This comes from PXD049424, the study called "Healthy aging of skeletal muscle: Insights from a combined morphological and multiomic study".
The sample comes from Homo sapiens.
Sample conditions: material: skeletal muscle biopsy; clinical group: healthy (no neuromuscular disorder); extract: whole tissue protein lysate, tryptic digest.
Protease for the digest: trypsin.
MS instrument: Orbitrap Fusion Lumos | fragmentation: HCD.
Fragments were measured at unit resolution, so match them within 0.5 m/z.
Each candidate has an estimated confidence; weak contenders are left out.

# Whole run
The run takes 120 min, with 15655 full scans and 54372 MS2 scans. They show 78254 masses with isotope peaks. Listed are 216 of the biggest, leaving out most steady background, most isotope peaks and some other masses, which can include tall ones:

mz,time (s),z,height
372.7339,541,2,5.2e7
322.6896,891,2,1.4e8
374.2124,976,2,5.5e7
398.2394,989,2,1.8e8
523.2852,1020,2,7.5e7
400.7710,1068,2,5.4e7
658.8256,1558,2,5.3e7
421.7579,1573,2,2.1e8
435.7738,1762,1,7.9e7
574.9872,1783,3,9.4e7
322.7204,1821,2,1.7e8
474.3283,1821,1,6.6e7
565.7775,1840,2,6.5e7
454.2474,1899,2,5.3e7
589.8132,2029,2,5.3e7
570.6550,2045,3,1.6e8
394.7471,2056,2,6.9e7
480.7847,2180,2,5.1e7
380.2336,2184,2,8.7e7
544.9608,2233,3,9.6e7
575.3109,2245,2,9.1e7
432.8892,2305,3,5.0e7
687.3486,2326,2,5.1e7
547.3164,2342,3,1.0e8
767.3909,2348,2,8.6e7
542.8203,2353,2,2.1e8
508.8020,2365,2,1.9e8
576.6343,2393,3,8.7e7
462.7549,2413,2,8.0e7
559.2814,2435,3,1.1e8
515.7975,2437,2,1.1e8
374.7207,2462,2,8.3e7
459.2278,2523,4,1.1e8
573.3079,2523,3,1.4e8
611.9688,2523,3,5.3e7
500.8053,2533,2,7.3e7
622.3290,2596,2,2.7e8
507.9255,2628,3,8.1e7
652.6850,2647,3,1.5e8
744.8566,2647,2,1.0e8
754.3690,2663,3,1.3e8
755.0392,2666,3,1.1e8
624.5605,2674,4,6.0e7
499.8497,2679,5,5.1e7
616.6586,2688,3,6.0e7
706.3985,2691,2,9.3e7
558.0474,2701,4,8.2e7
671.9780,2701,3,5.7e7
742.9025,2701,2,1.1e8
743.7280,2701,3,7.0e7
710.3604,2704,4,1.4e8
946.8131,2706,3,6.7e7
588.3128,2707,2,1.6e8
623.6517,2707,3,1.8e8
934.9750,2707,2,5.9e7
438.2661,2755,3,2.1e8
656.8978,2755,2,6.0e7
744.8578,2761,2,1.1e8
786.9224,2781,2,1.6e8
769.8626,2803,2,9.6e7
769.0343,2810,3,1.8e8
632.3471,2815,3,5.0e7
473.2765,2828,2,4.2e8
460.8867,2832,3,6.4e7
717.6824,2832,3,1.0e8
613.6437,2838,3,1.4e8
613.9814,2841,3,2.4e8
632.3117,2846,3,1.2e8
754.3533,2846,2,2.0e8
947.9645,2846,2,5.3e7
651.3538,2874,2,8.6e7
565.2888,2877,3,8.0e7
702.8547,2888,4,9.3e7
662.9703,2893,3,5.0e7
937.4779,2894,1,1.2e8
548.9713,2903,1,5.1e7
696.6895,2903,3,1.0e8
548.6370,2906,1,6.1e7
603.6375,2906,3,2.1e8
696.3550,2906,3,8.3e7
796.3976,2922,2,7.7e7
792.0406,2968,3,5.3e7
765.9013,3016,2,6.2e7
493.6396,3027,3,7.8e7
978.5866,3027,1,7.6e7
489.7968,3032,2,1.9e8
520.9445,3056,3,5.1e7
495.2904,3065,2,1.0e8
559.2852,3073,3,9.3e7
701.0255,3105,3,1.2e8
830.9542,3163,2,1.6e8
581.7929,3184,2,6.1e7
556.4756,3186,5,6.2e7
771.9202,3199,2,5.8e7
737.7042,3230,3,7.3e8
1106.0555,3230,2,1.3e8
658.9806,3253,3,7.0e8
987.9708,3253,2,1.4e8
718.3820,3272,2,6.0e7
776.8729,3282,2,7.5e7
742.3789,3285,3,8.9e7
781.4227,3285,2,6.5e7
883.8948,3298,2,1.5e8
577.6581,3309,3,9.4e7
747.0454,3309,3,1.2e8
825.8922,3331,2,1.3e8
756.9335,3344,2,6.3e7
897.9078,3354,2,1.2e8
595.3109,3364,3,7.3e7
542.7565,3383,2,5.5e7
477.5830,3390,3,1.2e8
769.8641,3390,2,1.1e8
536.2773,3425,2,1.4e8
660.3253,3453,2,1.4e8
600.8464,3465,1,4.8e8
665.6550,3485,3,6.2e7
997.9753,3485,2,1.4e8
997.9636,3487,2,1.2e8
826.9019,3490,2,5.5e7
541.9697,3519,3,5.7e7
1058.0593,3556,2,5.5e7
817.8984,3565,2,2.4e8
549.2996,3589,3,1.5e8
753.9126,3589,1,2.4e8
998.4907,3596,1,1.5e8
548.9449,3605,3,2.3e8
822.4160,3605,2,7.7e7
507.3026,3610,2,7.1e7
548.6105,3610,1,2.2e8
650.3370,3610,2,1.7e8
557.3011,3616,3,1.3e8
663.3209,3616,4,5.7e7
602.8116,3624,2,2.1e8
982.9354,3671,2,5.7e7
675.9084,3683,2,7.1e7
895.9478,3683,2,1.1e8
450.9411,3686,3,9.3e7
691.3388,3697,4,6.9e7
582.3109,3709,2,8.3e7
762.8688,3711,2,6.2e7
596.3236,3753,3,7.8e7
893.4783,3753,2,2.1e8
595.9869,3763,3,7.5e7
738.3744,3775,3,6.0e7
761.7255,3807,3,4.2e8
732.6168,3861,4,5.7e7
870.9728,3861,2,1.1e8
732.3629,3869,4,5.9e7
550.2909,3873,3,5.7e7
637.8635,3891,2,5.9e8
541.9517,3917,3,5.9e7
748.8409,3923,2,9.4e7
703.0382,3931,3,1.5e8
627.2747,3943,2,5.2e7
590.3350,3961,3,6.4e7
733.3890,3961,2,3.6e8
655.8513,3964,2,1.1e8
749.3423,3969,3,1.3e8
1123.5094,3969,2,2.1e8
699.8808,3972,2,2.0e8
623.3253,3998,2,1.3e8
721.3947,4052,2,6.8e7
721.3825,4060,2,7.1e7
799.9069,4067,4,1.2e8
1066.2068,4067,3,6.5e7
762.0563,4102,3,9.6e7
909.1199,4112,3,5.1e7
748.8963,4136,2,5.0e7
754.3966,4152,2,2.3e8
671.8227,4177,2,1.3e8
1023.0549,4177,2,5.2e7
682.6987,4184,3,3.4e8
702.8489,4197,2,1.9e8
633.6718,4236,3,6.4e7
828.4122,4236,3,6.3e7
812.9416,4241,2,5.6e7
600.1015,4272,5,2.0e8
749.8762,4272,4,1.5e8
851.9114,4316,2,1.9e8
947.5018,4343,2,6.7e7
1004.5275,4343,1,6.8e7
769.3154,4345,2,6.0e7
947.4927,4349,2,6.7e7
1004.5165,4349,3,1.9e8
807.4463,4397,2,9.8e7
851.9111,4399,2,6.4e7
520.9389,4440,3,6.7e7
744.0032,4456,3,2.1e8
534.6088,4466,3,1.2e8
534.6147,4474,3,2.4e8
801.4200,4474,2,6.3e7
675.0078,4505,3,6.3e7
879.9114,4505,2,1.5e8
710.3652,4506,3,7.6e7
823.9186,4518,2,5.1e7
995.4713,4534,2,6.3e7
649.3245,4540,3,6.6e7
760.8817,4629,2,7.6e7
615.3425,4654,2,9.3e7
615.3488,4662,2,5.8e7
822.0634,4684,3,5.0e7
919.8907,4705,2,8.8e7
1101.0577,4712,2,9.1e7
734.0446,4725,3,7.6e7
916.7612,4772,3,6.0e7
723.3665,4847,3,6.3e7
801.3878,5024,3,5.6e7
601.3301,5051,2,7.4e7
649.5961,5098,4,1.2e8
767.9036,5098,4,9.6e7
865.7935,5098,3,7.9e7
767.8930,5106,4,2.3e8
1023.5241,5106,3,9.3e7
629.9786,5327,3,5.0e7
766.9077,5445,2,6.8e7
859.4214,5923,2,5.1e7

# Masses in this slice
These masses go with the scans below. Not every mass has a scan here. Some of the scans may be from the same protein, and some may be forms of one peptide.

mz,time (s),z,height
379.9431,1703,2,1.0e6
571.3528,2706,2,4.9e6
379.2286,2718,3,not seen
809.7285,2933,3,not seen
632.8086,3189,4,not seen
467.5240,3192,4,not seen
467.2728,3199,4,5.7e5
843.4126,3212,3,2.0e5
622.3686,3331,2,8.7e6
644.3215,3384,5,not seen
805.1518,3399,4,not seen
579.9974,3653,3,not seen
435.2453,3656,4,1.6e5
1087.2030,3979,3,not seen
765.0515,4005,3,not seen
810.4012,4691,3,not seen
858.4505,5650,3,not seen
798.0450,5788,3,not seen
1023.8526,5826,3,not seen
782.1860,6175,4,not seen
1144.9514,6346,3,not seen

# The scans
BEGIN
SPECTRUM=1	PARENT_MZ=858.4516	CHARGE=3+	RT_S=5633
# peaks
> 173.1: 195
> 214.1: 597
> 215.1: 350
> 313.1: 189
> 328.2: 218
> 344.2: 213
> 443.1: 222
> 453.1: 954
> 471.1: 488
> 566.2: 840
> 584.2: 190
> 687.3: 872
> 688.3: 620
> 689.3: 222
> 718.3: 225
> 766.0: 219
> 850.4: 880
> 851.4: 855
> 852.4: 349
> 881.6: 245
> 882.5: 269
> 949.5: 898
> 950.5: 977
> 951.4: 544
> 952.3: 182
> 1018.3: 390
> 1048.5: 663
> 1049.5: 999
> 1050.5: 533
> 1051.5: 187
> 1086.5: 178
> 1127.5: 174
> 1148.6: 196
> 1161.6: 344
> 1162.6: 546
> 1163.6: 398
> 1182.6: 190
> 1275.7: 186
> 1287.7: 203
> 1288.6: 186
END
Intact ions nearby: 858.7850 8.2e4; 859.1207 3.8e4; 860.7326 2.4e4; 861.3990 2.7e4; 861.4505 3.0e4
Proposed sequence: VNVEDAGGETLGR(cit)LLVVYPWTQR
ID confidence: leaning
Protein: Hemoglobin subunit gamma-2 (HBG2, P69892) (or a close relative), if the peptide is right
Labelled peaks: {"y5+": 687.3, "y5++": 344.2, "y6+": 850.4, "y7+": 949.5, "y8+": 1048.5, "y9+": 1161.6, "b2+": 214.1, "b3+": 313.1, "b21-NH3++ or b21-H2O++": 1127.5}

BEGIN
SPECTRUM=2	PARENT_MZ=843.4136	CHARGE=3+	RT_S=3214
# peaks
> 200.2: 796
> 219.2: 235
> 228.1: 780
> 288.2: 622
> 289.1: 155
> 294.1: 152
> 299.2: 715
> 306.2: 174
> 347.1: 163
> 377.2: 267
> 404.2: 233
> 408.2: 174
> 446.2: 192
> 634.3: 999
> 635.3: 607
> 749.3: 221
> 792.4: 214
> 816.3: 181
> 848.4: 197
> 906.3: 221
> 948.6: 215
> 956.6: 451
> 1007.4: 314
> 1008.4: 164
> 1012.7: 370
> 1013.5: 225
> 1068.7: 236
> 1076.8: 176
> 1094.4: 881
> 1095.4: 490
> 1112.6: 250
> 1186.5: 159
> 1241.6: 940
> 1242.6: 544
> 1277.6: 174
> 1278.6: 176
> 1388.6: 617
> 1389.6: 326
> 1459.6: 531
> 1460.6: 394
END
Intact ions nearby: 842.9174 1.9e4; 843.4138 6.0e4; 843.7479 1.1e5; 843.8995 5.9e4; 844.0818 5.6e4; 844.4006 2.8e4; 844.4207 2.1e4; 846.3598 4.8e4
Proposed sequence: GTFAQLSELHCDKLHVDPENFK
ID confidence: tentative
Other contenders: GTFAALSELHC(cam)DKLHVDPENFK (doubtful)
The fragments do not clearly separate these candidates.
Protein: Hemoglobin subunit gamma-2 (HBG2, P69892) (or a close relative), if the peptide is right
Labelled peaks under the best match: {"y2+": 294.1, "y3+": 408.2, "y5+": 634.3, "y6+": 749.3, "y7+": 848.4, "y17++": 1012.7, "y18++": 1076.8, "b3+": 306.2, "b4+": 377.2, "b3-H2O+": 288.2, "b8-H2O+": 816.3}

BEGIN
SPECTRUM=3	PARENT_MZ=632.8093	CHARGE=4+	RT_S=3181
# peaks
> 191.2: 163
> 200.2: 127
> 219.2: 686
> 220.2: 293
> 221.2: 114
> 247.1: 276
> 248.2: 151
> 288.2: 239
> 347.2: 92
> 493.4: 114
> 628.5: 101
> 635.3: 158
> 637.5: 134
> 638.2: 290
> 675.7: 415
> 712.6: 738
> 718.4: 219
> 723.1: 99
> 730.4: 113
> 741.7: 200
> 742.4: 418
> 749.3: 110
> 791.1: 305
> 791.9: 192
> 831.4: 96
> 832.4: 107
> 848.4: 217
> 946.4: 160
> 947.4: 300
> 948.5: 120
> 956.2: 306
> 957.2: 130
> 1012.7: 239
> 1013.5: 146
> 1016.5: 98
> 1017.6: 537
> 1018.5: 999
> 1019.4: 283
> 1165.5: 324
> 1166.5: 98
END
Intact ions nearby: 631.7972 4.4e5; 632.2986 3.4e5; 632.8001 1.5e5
Proposed sequence: GTFAQLSELHCDKLHVDPENFK
ID confidence: fairly confident
Other contenders: GTFAALSELHC(cam)DKLHVDPENFK (doubtful)
The fragments do not clearly separate these candidates.
Protein: Hemoglobin subunit gamma-2 (HBG2, P69892) (or a close relative)
Labelled peaks under the best match: {"y6+": 749.3, "y7+": 848.4, "y8++": 493.4, "y12++": 723.1, "y16++": 956.2, "y17++": 1012.7, "y17+++": 675.7, "y18+++": 718.4, "b9+": 947.4, "y7-NH3+": 831.4, "b3-H2O+": 288.2, "y20+++ or y13++": 791.1, "b15-NH3++ or b15-H2O++": 832.4, "parent-H2O++++": 628.5, "b9+ 13C": 948.5}

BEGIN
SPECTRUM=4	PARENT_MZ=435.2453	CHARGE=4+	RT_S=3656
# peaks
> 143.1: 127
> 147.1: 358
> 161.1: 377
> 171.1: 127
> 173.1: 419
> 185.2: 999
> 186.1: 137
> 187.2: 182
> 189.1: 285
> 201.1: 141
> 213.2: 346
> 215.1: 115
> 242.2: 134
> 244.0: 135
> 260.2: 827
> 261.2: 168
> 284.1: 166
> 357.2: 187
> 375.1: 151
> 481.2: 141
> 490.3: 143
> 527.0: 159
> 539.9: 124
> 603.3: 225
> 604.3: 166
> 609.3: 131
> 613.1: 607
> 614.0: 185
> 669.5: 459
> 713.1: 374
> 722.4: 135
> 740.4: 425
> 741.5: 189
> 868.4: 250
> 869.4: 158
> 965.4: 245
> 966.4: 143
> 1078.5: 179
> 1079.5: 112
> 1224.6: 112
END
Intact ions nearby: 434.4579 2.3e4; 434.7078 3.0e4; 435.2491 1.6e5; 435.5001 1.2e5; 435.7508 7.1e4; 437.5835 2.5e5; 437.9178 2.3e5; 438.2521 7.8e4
Proposed sequence: VLTSLGDAIKHLDDLK
ID confidence: fairly confident
Protein: Hemoglobin subunit gamma-2 (HBG2, P69892) (or a close relative)
Labelled peaks: {"y1+": 147.1, "y2+": 260.2, "y3+": 375.1, "y4+": 490.3, "y5+": 603.3, "y6+": 740.4, "y7+": 868.4, "y9++": 527.0, "y11+": 1224.6, "y11++": 613.1, "y12++": 669.5, "y13++": 713.1, "b2+": 213.2, "b4++": 201.1, "y2-H2O+": 242.2, "y3-H2O+": 357.2, "y6-H2O+": 722.4, "a2+": 185.2, "y6+ 13C": 741.5, "y7+ 13C": 869.4}

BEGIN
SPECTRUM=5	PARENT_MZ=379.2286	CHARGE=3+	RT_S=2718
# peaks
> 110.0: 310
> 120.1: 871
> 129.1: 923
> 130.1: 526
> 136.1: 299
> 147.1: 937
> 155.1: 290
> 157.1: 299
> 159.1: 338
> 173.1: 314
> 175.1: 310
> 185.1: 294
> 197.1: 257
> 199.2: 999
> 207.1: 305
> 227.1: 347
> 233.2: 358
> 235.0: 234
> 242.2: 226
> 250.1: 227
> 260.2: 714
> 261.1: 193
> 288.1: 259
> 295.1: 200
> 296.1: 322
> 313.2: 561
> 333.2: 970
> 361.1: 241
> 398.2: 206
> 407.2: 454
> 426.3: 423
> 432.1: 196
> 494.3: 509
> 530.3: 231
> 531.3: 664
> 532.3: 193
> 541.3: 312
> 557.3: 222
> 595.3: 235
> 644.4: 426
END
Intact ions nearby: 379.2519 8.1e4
Proposed sequence: KLALDTSFLK
ID confidence: confident
Protein: Leiomodin-3 (LMOD3, Q0VAK6)
Labelled peaks: {"y1+": 147.1, "y2+": 260.2, "y3+": 407.2, "y4+": 494.3, "y5+": 595.3, "b2+": 242.2, "b3+": 313.2, "b3++": 157.1, "b4+": 426.3, "b5+": 541.3, "y1-H2O+": 129.1, "b3-H2O+": 295.1, "Imm-F": 120.1}

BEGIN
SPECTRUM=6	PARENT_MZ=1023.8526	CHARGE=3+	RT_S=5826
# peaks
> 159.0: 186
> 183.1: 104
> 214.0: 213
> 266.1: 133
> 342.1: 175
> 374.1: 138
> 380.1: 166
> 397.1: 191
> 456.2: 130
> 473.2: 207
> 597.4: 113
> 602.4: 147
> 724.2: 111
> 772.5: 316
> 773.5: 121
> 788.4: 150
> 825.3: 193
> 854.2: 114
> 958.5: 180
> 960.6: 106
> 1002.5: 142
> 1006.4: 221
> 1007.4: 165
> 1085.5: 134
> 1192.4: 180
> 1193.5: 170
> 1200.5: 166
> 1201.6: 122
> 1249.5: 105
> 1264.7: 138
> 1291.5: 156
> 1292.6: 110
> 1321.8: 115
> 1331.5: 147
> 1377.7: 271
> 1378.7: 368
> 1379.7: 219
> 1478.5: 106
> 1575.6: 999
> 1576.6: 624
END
Proposed sequence: VETEDRFEWVGGSSIGGGTFWGLGALLTK
ID confidence: fairly confident
Protein: 4'-phosphopantetheine phosphatase (PANK4, Q9NVE7)
Labelled peaks: {"y6+": 602.4, "y8+": 772.5, "y9+": 958.5, "y14+": 1377.7, "b8+": 1006.4, "b9+": 1192.4, "b10+": 1291.5, "y4-H2O+": 456.2, "b11-NH3+": 1331.5, "Imm-W": 159.0, "y8+ 13C": 773.5, "b8+ 13C": 1007.4, "b9+ 13C": 1193.5, "b10+ 13C": 1292.6}

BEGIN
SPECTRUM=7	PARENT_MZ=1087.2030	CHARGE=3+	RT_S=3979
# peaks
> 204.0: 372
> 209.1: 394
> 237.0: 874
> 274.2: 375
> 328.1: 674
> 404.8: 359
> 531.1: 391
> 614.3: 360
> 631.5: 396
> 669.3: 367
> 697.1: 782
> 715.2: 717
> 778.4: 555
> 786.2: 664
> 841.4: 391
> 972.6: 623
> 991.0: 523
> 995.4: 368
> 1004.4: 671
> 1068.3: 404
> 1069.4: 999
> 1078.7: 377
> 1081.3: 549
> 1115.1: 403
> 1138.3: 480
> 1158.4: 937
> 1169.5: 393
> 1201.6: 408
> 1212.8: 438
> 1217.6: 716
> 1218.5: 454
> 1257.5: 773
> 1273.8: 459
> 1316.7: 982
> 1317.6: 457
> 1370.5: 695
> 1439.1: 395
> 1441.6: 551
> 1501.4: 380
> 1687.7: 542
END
Proposed sequence: (ac)-GHFTEEDKATITSLWGKVNVEDAGGETLGR
ID confidence: fairly confident
Protein: Hemoglobin subunit gamma-2 (HBG2, P69892) (or a close relative)
Labelled peaks: {"y10+": 1004.4, "y12+": 1217.6, "y13+": 1316.7, "y16+": 1687.7, "y19++": 995.4, "y23++": 1201.6, "y27++": 1439.1, "b2+": 237.0, "b10+": 1158.4, "b13-H2O+": 1441.6, "a2+": 209.1, "b17++ or b27+++": 972.6, "parent-H2O+++": 1081.3, "y12+ 13C": 1218.5, "y13+ 13C": 1317.6}

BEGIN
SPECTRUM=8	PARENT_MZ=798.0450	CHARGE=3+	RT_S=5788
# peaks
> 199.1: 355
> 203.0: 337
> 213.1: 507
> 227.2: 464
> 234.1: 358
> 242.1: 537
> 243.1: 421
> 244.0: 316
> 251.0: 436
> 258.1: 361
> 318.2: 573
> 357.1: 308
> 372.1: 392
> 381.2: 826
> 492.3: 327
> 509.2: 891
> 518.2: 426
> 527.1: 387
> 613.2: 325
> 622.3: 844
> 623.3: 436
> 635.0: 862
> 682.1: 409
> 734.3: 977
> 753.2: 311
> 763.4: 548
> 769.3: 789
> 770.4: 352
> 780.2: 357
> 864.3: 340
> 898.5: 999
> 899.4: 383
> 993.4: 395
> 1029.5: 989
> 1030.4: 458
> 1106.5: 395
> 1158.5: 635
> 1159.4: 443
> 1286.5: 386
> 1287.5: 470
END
Proposed sequence: FMENLQTEIQEMEFLQFSK
ID confidence: confident
Protein: Calcium uptake protein 2, mitochondrial (MICU2, Q8IYU8)
Labelled peaks: {"y2+": 234.1, "y3+": 381.2, "y4+": 509.2, "y5+": 622.3, "y6+": 769.3, "y7+": 898.5, "y8+": 1029.5, "y9+": 1158.5, "y10+": 1286.5, "b6+": 763.4, "b7+": 864.3, "b8+": 993.4, "b9+": 1106.5, "b11++": 682.1, "y5+ 13C": 623.3, "y6+ 13C": 770.4, "y7+ 13C": 899.4, "y8+ 13C": 1030.4, "y9+ 13C": 1159.4}

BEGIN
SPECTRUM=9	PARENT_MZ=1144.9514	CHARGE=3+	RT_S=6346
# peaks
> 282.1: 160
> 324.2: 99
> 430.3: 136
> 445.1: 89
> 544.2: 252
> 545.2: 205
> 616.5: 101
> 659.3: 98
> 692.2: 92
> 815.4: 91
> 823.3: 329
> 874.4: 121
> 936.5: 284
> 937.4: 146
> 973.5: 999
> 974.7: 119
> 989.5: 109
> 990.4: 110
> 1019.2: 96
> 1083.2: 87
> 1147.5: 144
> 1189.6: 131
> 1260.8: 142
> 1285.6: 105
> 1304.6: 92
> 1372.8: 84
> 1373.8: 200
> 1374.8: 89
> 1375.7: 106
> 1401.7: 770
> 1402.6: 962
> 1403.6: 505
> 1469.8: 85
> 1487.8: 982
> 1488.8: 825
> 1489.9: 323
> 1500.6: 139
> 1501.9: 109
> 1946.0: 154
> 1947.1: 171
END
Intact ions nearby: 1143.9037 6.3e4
Proposed sequence: LERPLVDLPLLLDPPSYVPDTVDLTDDALAR isolated at M+1
ID confidence: doubtful
Protein: 4'-phosphopantetheine phosphatase (PANK4, Q9NVE7), if the peptide is right
Labelled peaks: {"y4+": 430.3, "y8+": 874.4, "y9+": 989.5, "y11+": 1189.6, "y12+": 1304.6, "y13+": 1401.7, "y14+": 1500.6, "b7+": 823.3, "b8+": 936.5, "b12+": 1372.8, "b13+": 1487.8, "b27++": 1501.9, "b13-H2O+": 1469.8, "b8+ 13C": 937.4, "b13+ 13C": 1488.8}

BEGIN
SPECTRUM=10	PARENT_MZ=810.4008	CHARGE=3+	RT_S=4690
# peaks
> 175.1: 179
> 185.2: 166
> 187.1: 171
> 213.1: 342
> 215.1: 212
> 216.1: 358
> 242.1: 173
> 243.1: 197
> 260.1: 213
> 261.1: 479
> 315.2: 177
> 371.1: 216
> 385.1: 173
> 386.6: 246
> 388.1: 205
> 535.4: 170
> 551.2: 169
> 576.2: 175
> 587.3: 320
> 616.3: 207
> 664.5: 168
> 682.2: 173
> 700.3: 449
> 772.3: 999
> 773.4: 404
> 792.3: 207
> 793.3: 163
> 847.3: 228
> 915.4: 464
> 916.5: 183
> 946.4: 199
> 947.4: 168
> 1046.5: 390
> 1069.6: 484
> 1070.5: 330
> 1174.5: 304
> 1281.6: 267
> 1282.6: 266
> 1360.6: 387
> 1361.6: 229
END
Proposed sequence: ELQSEMEVMAPDPSLPVGMIQK
ID confidence: confident
Protein: Leiomodin-3 (LMOD3, Q0VAK6)
Labelled peaks: {"y3+": 388.1, "y4++": 260.1, "y5+": 576.2, "y7+": 772.3, "y7++": 386.6, "y10+": 1069.6, "y10++": 535.4, "y12+": 1281.6, "y15++": 792.3, "b2+": 243.1, "b3+": 371.1, "b5+": 587.3, "b7+": 847.3, "b8+": 946.4, "b12+": 1360.6, "b6-H2O+": 700.3, "a2+": 215.1, "y7+ 13C": 773.4, "y10+ 13C": 1070.5, "y12+ 13C": 1282.6, "b12+ 13C": 1361.6}

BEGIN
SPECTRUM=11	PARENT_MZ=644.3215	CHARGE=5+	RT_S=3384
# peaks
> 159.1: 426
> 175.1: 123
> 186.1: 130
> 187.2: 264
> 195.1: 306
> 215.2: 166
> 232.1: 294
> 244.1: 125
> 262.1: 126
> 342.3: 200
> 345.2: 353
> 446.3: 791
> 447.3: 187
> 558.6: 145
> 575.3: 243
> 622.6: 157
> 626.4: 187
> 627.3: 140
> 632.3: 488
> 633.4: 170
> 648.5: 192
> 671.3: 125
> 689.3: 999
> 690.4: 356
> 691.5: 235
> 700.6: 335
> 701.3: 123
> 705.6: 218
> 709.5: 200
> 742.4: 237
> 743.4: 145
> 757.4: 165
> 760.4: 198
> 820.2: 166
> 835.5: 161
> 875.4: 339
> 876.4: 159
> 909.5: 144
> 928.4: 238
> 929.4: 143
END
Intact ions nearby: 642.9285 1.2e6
Proposed sequence: GHFTEEDKATITSLWGKVNVEDAGGETLGR
ID confidence: confident
Protein: Hemoglobin subunit gamma-2 (HBG2, P69892) (or a close relative)
Labelled peaks: {"y1+": 175.1, "y2+": 232.1, "y3+": 345.2, "y4+": 446.3, "y5+": 575.3, "y6+": 632.3, "y7+": 689.3, "y8+": 760.4, "y9+": 875.4, "b2+": 195.1, "b3+": 342.3, "b13++": 709.5, "b22+++": 820.2, "y2-NH3+": 215.2, "y16-H2O++": 835.5, "y8-H2O+ or y15-H2O++": 742.4, "Imm-W": 159.1, "y4+ 13C": 447.3, "y6+ 13C": 633.4, "y7+ 13C": 690.4, "y9+ 13C": 876.4}

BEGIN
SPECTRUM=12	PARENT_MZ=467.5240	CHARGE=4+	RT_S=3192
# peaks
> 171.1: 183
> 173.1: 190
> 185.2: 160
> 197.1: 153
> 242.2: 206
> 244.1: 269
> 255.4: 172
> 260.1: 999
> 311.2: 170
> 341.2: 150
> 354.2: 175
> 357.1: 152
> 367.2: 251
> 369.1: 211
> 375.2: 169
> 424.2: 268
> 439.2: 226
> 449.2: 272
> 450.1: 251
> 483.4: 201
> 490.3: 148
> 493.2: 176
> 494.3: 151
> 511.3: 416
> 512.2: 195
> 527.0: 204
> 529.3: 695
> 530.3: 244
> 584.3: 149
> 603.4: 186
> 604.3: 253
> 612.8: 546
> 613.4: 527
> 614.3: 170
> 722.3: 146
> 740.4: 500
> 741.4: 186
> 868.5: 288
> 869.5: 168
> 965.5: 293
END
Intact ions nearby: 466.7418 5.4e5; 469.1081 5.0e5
Proposed sequence: KVLTSLGDAIKHLDDLK isolated at M+1
ID confidence: confident
Protein: Hemoglobin subunit gamma-2 (HBG2, P69892) (or a close relative)
Labelled peaks: {"y2+": 260.1, "y3+": 375.2, "y4+": 490.3, "y5+": 603.4, "y6+": 740.4, "y7+": 868.5, "y9++": 527.0, "y10++": 584.3, "y11++": 612.8, "b3+": 341.2, "b3++": 171.1, "b5+": 529.3, "y2-H2O+": 242.2, "y6-H2O+": 722.3, "b4-H2O+": 424.2, "b5-H2O+": 511.3, "b5+ 13C": 530.3, "y6+ 13C": 741.4}

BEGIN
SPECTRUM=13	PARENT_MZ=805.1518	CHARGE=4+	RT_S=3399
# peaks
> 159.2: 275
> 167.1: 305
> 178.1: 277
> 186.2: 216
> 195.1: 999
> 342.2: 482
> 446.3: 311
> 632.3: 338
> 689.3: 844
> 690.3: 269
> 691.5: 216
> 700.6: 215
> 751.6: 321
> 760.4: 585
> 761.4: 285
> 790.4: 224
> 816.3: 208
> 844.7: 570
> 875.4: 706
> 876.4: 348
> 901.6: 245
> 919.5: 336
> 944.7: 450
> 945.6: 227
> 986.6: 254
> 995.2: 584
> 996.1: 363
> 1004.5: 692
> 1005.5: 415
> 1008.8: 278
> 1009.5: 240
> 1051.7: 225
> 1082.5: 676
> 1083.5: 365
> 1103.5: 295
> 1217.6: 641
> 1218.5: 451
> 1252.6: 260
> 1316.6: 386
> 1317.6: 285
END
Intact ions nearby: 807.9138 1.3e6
The same neutral mass as scan 11, in a different charge state and at about the same time. Recurring here: that scan's b2+, b3+, y4+, y6+, y7+, y8+ and y9+.
Proposed sequence: GHFTEEDKATITSLWGKVNVEDAGGETLGR
ID confidence: confident
Protein: Hemoglobin subunit gamma-2 (HBG2, P69892) (or a close relative)
Labelled peaks: {"y4+": 446.3, "y6+": 632.3, "y7+": 689.3, "y8+": 760.4, "y9+": 875.4, "y10+": 1004.5, "y11+": 1103.5, "y12+": 1217.6, "y13+": 1316.6, "y15++": 751.6, "y16++": 844.7, "y18++": 944.7, "y19++": 995.2, "y20++": 1051.7, "y28+++": 1008.8, "b2+": 195.1, "b3+": 342.2, "b7+": 816.3, "a2+": 167.1, "b29-H2O+++ or b29-NH3+++": 1009.5, "Imm-W": 159.2, "y7+ 13C": 690.3, "y8+ 13C": 761.4, "y9+ 13C": 876.4, "y10+ 13C": 1005.5, "y12+ 13C": 1218.5, "y13+ 13C": 1317.6}

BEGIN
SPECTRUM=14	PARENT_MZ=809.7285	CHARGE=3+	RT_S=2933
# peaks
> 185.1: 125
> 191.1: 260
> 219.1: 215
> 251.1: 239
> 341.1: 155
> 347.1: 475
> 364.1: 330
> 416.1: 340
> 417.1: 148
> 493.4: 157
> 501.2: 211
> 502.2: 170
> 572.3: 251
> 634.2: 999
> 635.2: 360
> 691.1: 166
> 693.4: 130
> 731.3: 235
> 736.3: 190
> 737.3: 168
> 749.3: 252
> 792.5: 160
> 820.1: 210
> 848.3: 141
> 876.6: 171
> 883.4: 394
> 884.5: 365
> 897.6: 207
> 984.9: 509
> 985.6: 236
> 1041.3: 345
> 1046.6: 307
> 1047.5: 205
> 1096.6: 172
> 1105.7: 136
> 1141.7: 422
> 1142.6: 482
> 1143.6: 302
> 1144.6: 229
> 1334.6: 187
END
Against scan 3, this peptide measures about 101.04 Da lighter. The peaks in common include scan 3's y6+, y7+ and y8++.
Proposed sequence: FAQLSELHC(cam)DKLHVDPENFK
ID confidence: fairly confident
Protein: Hemoglobin subunit gamma-2 (HBG2, P69892) (or a close relative)
Labelled peaks: {"y5+": 634.2, "y6+": 749.3, "y7+": 848.3, "y8+": 985.6, "y8++": 493.4, "y12+++": 501.2, "y13++": 820.1, "y14++": 876.6, "y16++": 984.9, "y17++": 1041.3, "b2+": 219.1, "b3+": 347.1, "b15++": 897.6, "y6-H2O+": 731.3, "a2+": 191.1, "y5+ 13C": 635.2}

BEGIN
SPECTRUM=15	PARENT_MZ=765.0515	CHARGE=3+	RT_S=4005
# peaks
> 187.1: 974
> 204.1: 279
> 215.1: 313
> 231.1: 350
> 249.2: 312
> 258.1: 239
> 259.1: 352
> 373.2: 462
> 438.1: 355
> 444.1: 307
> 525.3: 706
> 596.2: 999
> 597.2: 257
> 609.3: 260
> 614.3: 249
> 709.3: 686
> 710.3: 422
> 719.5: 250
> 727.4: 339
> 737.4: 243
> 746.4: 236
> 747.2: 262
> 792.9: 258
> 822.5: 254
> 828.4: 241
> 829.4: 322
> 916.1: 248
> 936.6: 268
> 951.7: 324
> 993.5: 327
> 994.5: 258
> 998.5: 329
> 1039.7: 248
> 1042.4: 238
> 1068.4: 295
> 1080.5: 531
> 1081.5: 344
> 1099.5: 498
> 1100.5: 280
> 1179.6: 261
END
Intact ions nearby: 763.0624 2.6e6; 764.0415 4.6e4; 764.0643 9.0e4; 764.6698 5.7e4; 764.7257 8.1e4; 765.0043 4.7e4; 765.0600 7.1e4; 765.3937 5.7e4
Proposed sequence: DVYGGAHQ(deam)TLGLSGNLIASSFGK
ID confidence: doubtful
Other contenders: DVYGGAHQTLGLSGNLIASSFGK isolated at M+1 (doubtful); DVYGGAHQTLGLSGN(deam)LIASSFGK (doubtful)
Protein: 4'-phosphopantetheine phosphatase (PANK4, Q9NVE7), if the peptide is right
Labelled peaks under the best match: {"y2+": 204.1, "y4+": 438.1, "y5+": 525.3, "y6+": 596.2, "y7+": 709.3, "y8+": 822.5, "y9+": 936.6, "y10+": 993.5, "y11+": 1080.5, "b2+": 215.1, "b8+": 829.4, "b16++": 792.9, "a2+": 187.1, "y6+ 13C": 597.2, "y10+ 13C": 994.5, "y11+ 13C": 1081.5}

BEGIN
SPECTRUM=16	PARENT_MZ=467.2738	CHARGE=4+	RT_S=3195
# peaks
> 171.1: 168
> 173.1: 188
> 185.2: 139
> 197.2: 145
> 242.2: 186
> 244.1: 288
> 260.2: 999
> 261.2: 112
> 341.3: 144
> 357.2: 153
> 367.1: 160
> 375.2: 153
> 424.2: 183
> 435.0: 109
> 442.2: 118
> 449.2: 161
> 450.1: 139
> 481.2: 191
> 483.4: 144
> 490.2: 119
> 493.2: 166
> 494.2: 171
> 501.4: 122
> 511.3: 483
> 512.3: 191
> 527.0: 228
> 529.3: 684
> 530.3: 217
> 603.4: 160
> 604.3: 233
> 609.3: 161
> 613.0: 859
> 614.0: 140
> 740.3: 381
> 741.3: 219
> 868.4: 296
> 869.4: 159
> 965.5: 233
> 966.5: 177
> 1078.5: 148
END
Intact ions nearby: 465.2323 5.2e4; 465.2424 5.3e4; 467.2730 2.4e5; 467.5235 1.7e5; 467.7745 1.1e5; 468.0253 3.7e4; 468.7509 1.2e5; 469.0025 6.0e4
Relative to scan 4, the neutral mass is about 128.11 Da heavier. The peaks in common include scan 4's y2+, y3+, y4+, y5+, y6+, y7+, y9++ and y11++. Moved by the same mass: that scan's b2+ to 341.3 (b3+ here).
Proposed sequence: KVLTSLGDAIKHLDDLK
ID confidence: confident
Protein: Hemoglobin subunit gamma-2 (HBG2, P69892) (or a close relative)
Labelled peaks: {"y2+": 260.2, "y3+": 375.2, "y4+": 490.2, "y5+": 603.4, "y6+": 740.3, "y7+": 868.4, "y9++": 527.0, "y11++": 613.0, "b3+": 341.3, "b3++": 171.1, "b4+": 442.2, "b5+": 529.3, "y2-H2O+": 242.2, "y3-H2O+": 357.2, "b4-H2O+": 424.2, "b5-H2O+": 511.3, "b5+ 13C": 530.3, "y6+ 13C": 741.3}

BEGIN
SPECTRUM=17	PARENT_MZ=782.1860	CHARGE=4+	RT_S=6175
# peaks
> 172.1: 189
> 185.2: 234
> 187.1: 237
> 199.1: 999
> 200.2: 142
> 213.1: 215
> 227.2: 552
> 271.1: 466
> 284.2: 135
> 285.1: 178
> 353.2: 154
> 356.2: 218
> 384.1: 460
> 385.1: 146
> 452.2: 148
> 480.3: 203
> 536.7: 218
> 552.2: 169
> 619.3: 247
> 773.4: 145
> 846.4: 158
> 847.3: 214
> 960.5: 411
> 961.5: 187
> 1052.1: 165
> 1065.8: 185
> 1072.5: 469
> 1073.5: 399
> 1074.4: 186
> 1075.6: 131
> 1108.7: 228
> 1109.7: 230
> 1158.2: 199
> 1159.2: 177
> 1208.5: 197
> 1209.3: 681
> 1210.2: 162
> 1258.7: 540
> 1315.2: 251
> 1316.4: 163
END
Proposed sequence: LLGNVLVTVLAIHFGKEFTPEVQASWQK isolated at M+1
ID confidence: leaning
Protein: Hemoglobin subunit gamma-2 (HBG2, P69892) (or a close relative), if the peptide is right
Labelled peaks: {"y5+": 619.3, "y7+": 846.4, "y9+": 1072.5, "y9++": 536.7, "y16++": 960.5, "y18++": 1052.1, "y19++": 1108.7, "y20++": 1158.2, "y21++": 1208.5, "y23++": 1315.2, "b2+": 227.2, "b3+": 284.2, "b5-NH3+": 480.3, "a2+": 199.1, "a11+": 1065.8, "y9+ 13C": 1073.5}

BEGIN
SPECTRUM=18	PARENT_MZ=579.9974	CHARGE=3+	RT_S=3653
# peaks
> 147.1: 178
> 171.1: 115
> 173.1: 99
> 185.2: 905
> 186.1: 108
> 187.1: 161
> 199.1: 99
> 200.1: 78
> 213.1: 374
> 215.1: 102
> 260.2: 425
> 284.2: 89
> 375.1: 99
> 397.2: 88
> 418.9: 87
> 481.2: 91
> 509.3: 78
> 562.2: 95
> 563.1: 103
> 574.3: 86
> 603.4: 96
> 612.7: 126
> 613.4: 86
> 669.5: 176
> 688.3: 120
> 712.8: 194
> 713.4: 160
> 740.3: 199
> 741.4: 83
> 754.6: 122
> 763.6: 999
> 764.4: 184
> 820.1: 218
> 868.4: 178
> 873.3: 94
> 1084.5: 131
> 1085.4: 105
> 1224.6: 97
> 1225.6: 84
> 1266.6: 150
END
Same neutral mass as scan 4, at another charge and at about the same time. Shared peaks include that scan's y3+, y5+, y6+, y7+, y11+, y11++, y12++ and y13++.
Proposed sequence: VLTSLGDAIKHLDDLK
ID confidence: confident
Protein: Hemoglobin subunit gamma-2 (HBG2, P69892) (or a close relative)
Labelled peaks: {"y1+": 147.1, "y2+": 260.2, "y3+": 375.1, "y5+": 603.4, "y6+": 740.3, "y7+": 868.4, "y11+": 1224.6, "y11++": 612.7, "y12++": 669.5, "y13++": 712.8, "y14++": 763.6, "y14+++": 509.3, "y15++": 820.1, "b2+": 213.1, "y14-H2O++": 754.6, "a2+": 185.2, "parent-H2O+++": 574.3, "y6+ 13C": 741.4, "y11+ 13C": 1225.6}

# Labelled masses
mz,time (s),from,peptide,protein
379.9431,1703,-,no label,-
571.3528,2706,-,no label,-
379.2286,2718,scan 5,KLALDTSFLK,LMOD3
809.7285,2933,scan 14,FAQLSELHC(cam)DKLHVDPENFK,HBG2 (or a close relative)
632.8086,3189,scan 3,GTFAQLSELHCDKLHVDPENFK,HBG2 (or a close relative)
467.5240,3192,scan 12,KVLTSLGDAIKHLDDLK isolated at M+1,HBG2 (or a close relative)
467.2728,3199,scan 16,KVLTSLGDAIKHLDDLK,HBG2 (or a close relative)
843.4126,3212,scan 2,GTFAQLSELHCDKLHVDPENFK (uncertain),"HBG2 (or a close relative), if the peptide is right"
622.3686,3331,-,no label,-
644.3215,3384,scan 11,GHFTEEDKATITSLWGKVNVEDAGGETLGR,HBG2 (or a close relative)
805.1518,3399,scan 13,GHFTEEDKATITSLWGKVNVEDAGGETLGR,HBG2 (or a close relative)
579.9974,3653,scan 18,VLTSLGDAIKHLDDLK,HBG2 (or a close relative)
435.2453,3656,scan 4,VLTSLGDAIKHLDDLK,HBG2 (or a close relative)
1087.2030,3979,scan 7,(ac)-GHFTEEDKATITSLWGKVNVEDAGGETLGR,HBG2 (or a close relative)
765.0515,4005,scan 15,DVYGGAHQ(deam)TLGLSGNLIASSFGK (only a guess),"PANK4, if the peptide is right"
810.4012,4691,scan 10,ELQSEMEVMAPDPSLPVGMIQK,LMOD3
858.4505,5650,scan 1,VNVEDAGGETLGR(cit)LLVVYPWTQR (uncertain),"HBG2 (or a close relative), if the peptide is right"
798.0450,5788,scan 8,FMENLQTEIQEMEFLQFSK,MICU2
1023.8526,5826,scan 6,VETEDRFEWVGGSSIGGGTFWGLGALLTK,PANK4
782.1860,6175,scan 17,LLGNVLVTVLAIHFGKEFTPEVQASWQK isolated at M+1 (uncertain),"HBG2 (or a close relative), if the peptide is right"
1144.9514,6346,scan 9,LERPLVDLPLLLDPPSYVPDTVDLTDDALAR isolated at M+1 (only a guess),"PANK4, if the peptide is right"

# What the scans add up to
- Scans 3, 4, 7, 11, 12, 13, 14, 16 and 18: 5 peptides of Hemoglobin subunit gamma-2 (HBG2, P69892). These scans cover residues 2-31 and 67-105 of its 147 residues. 3 of the peptides could also come from a close relative. Scans 1, 2 and 17 may belong here too.
- Scans 5 and 10: 2 peptides of Leiomodin-3 (LMOD3, Q0VAK6). These scans cover residues 34-55 and 220-229 of its 560 residues.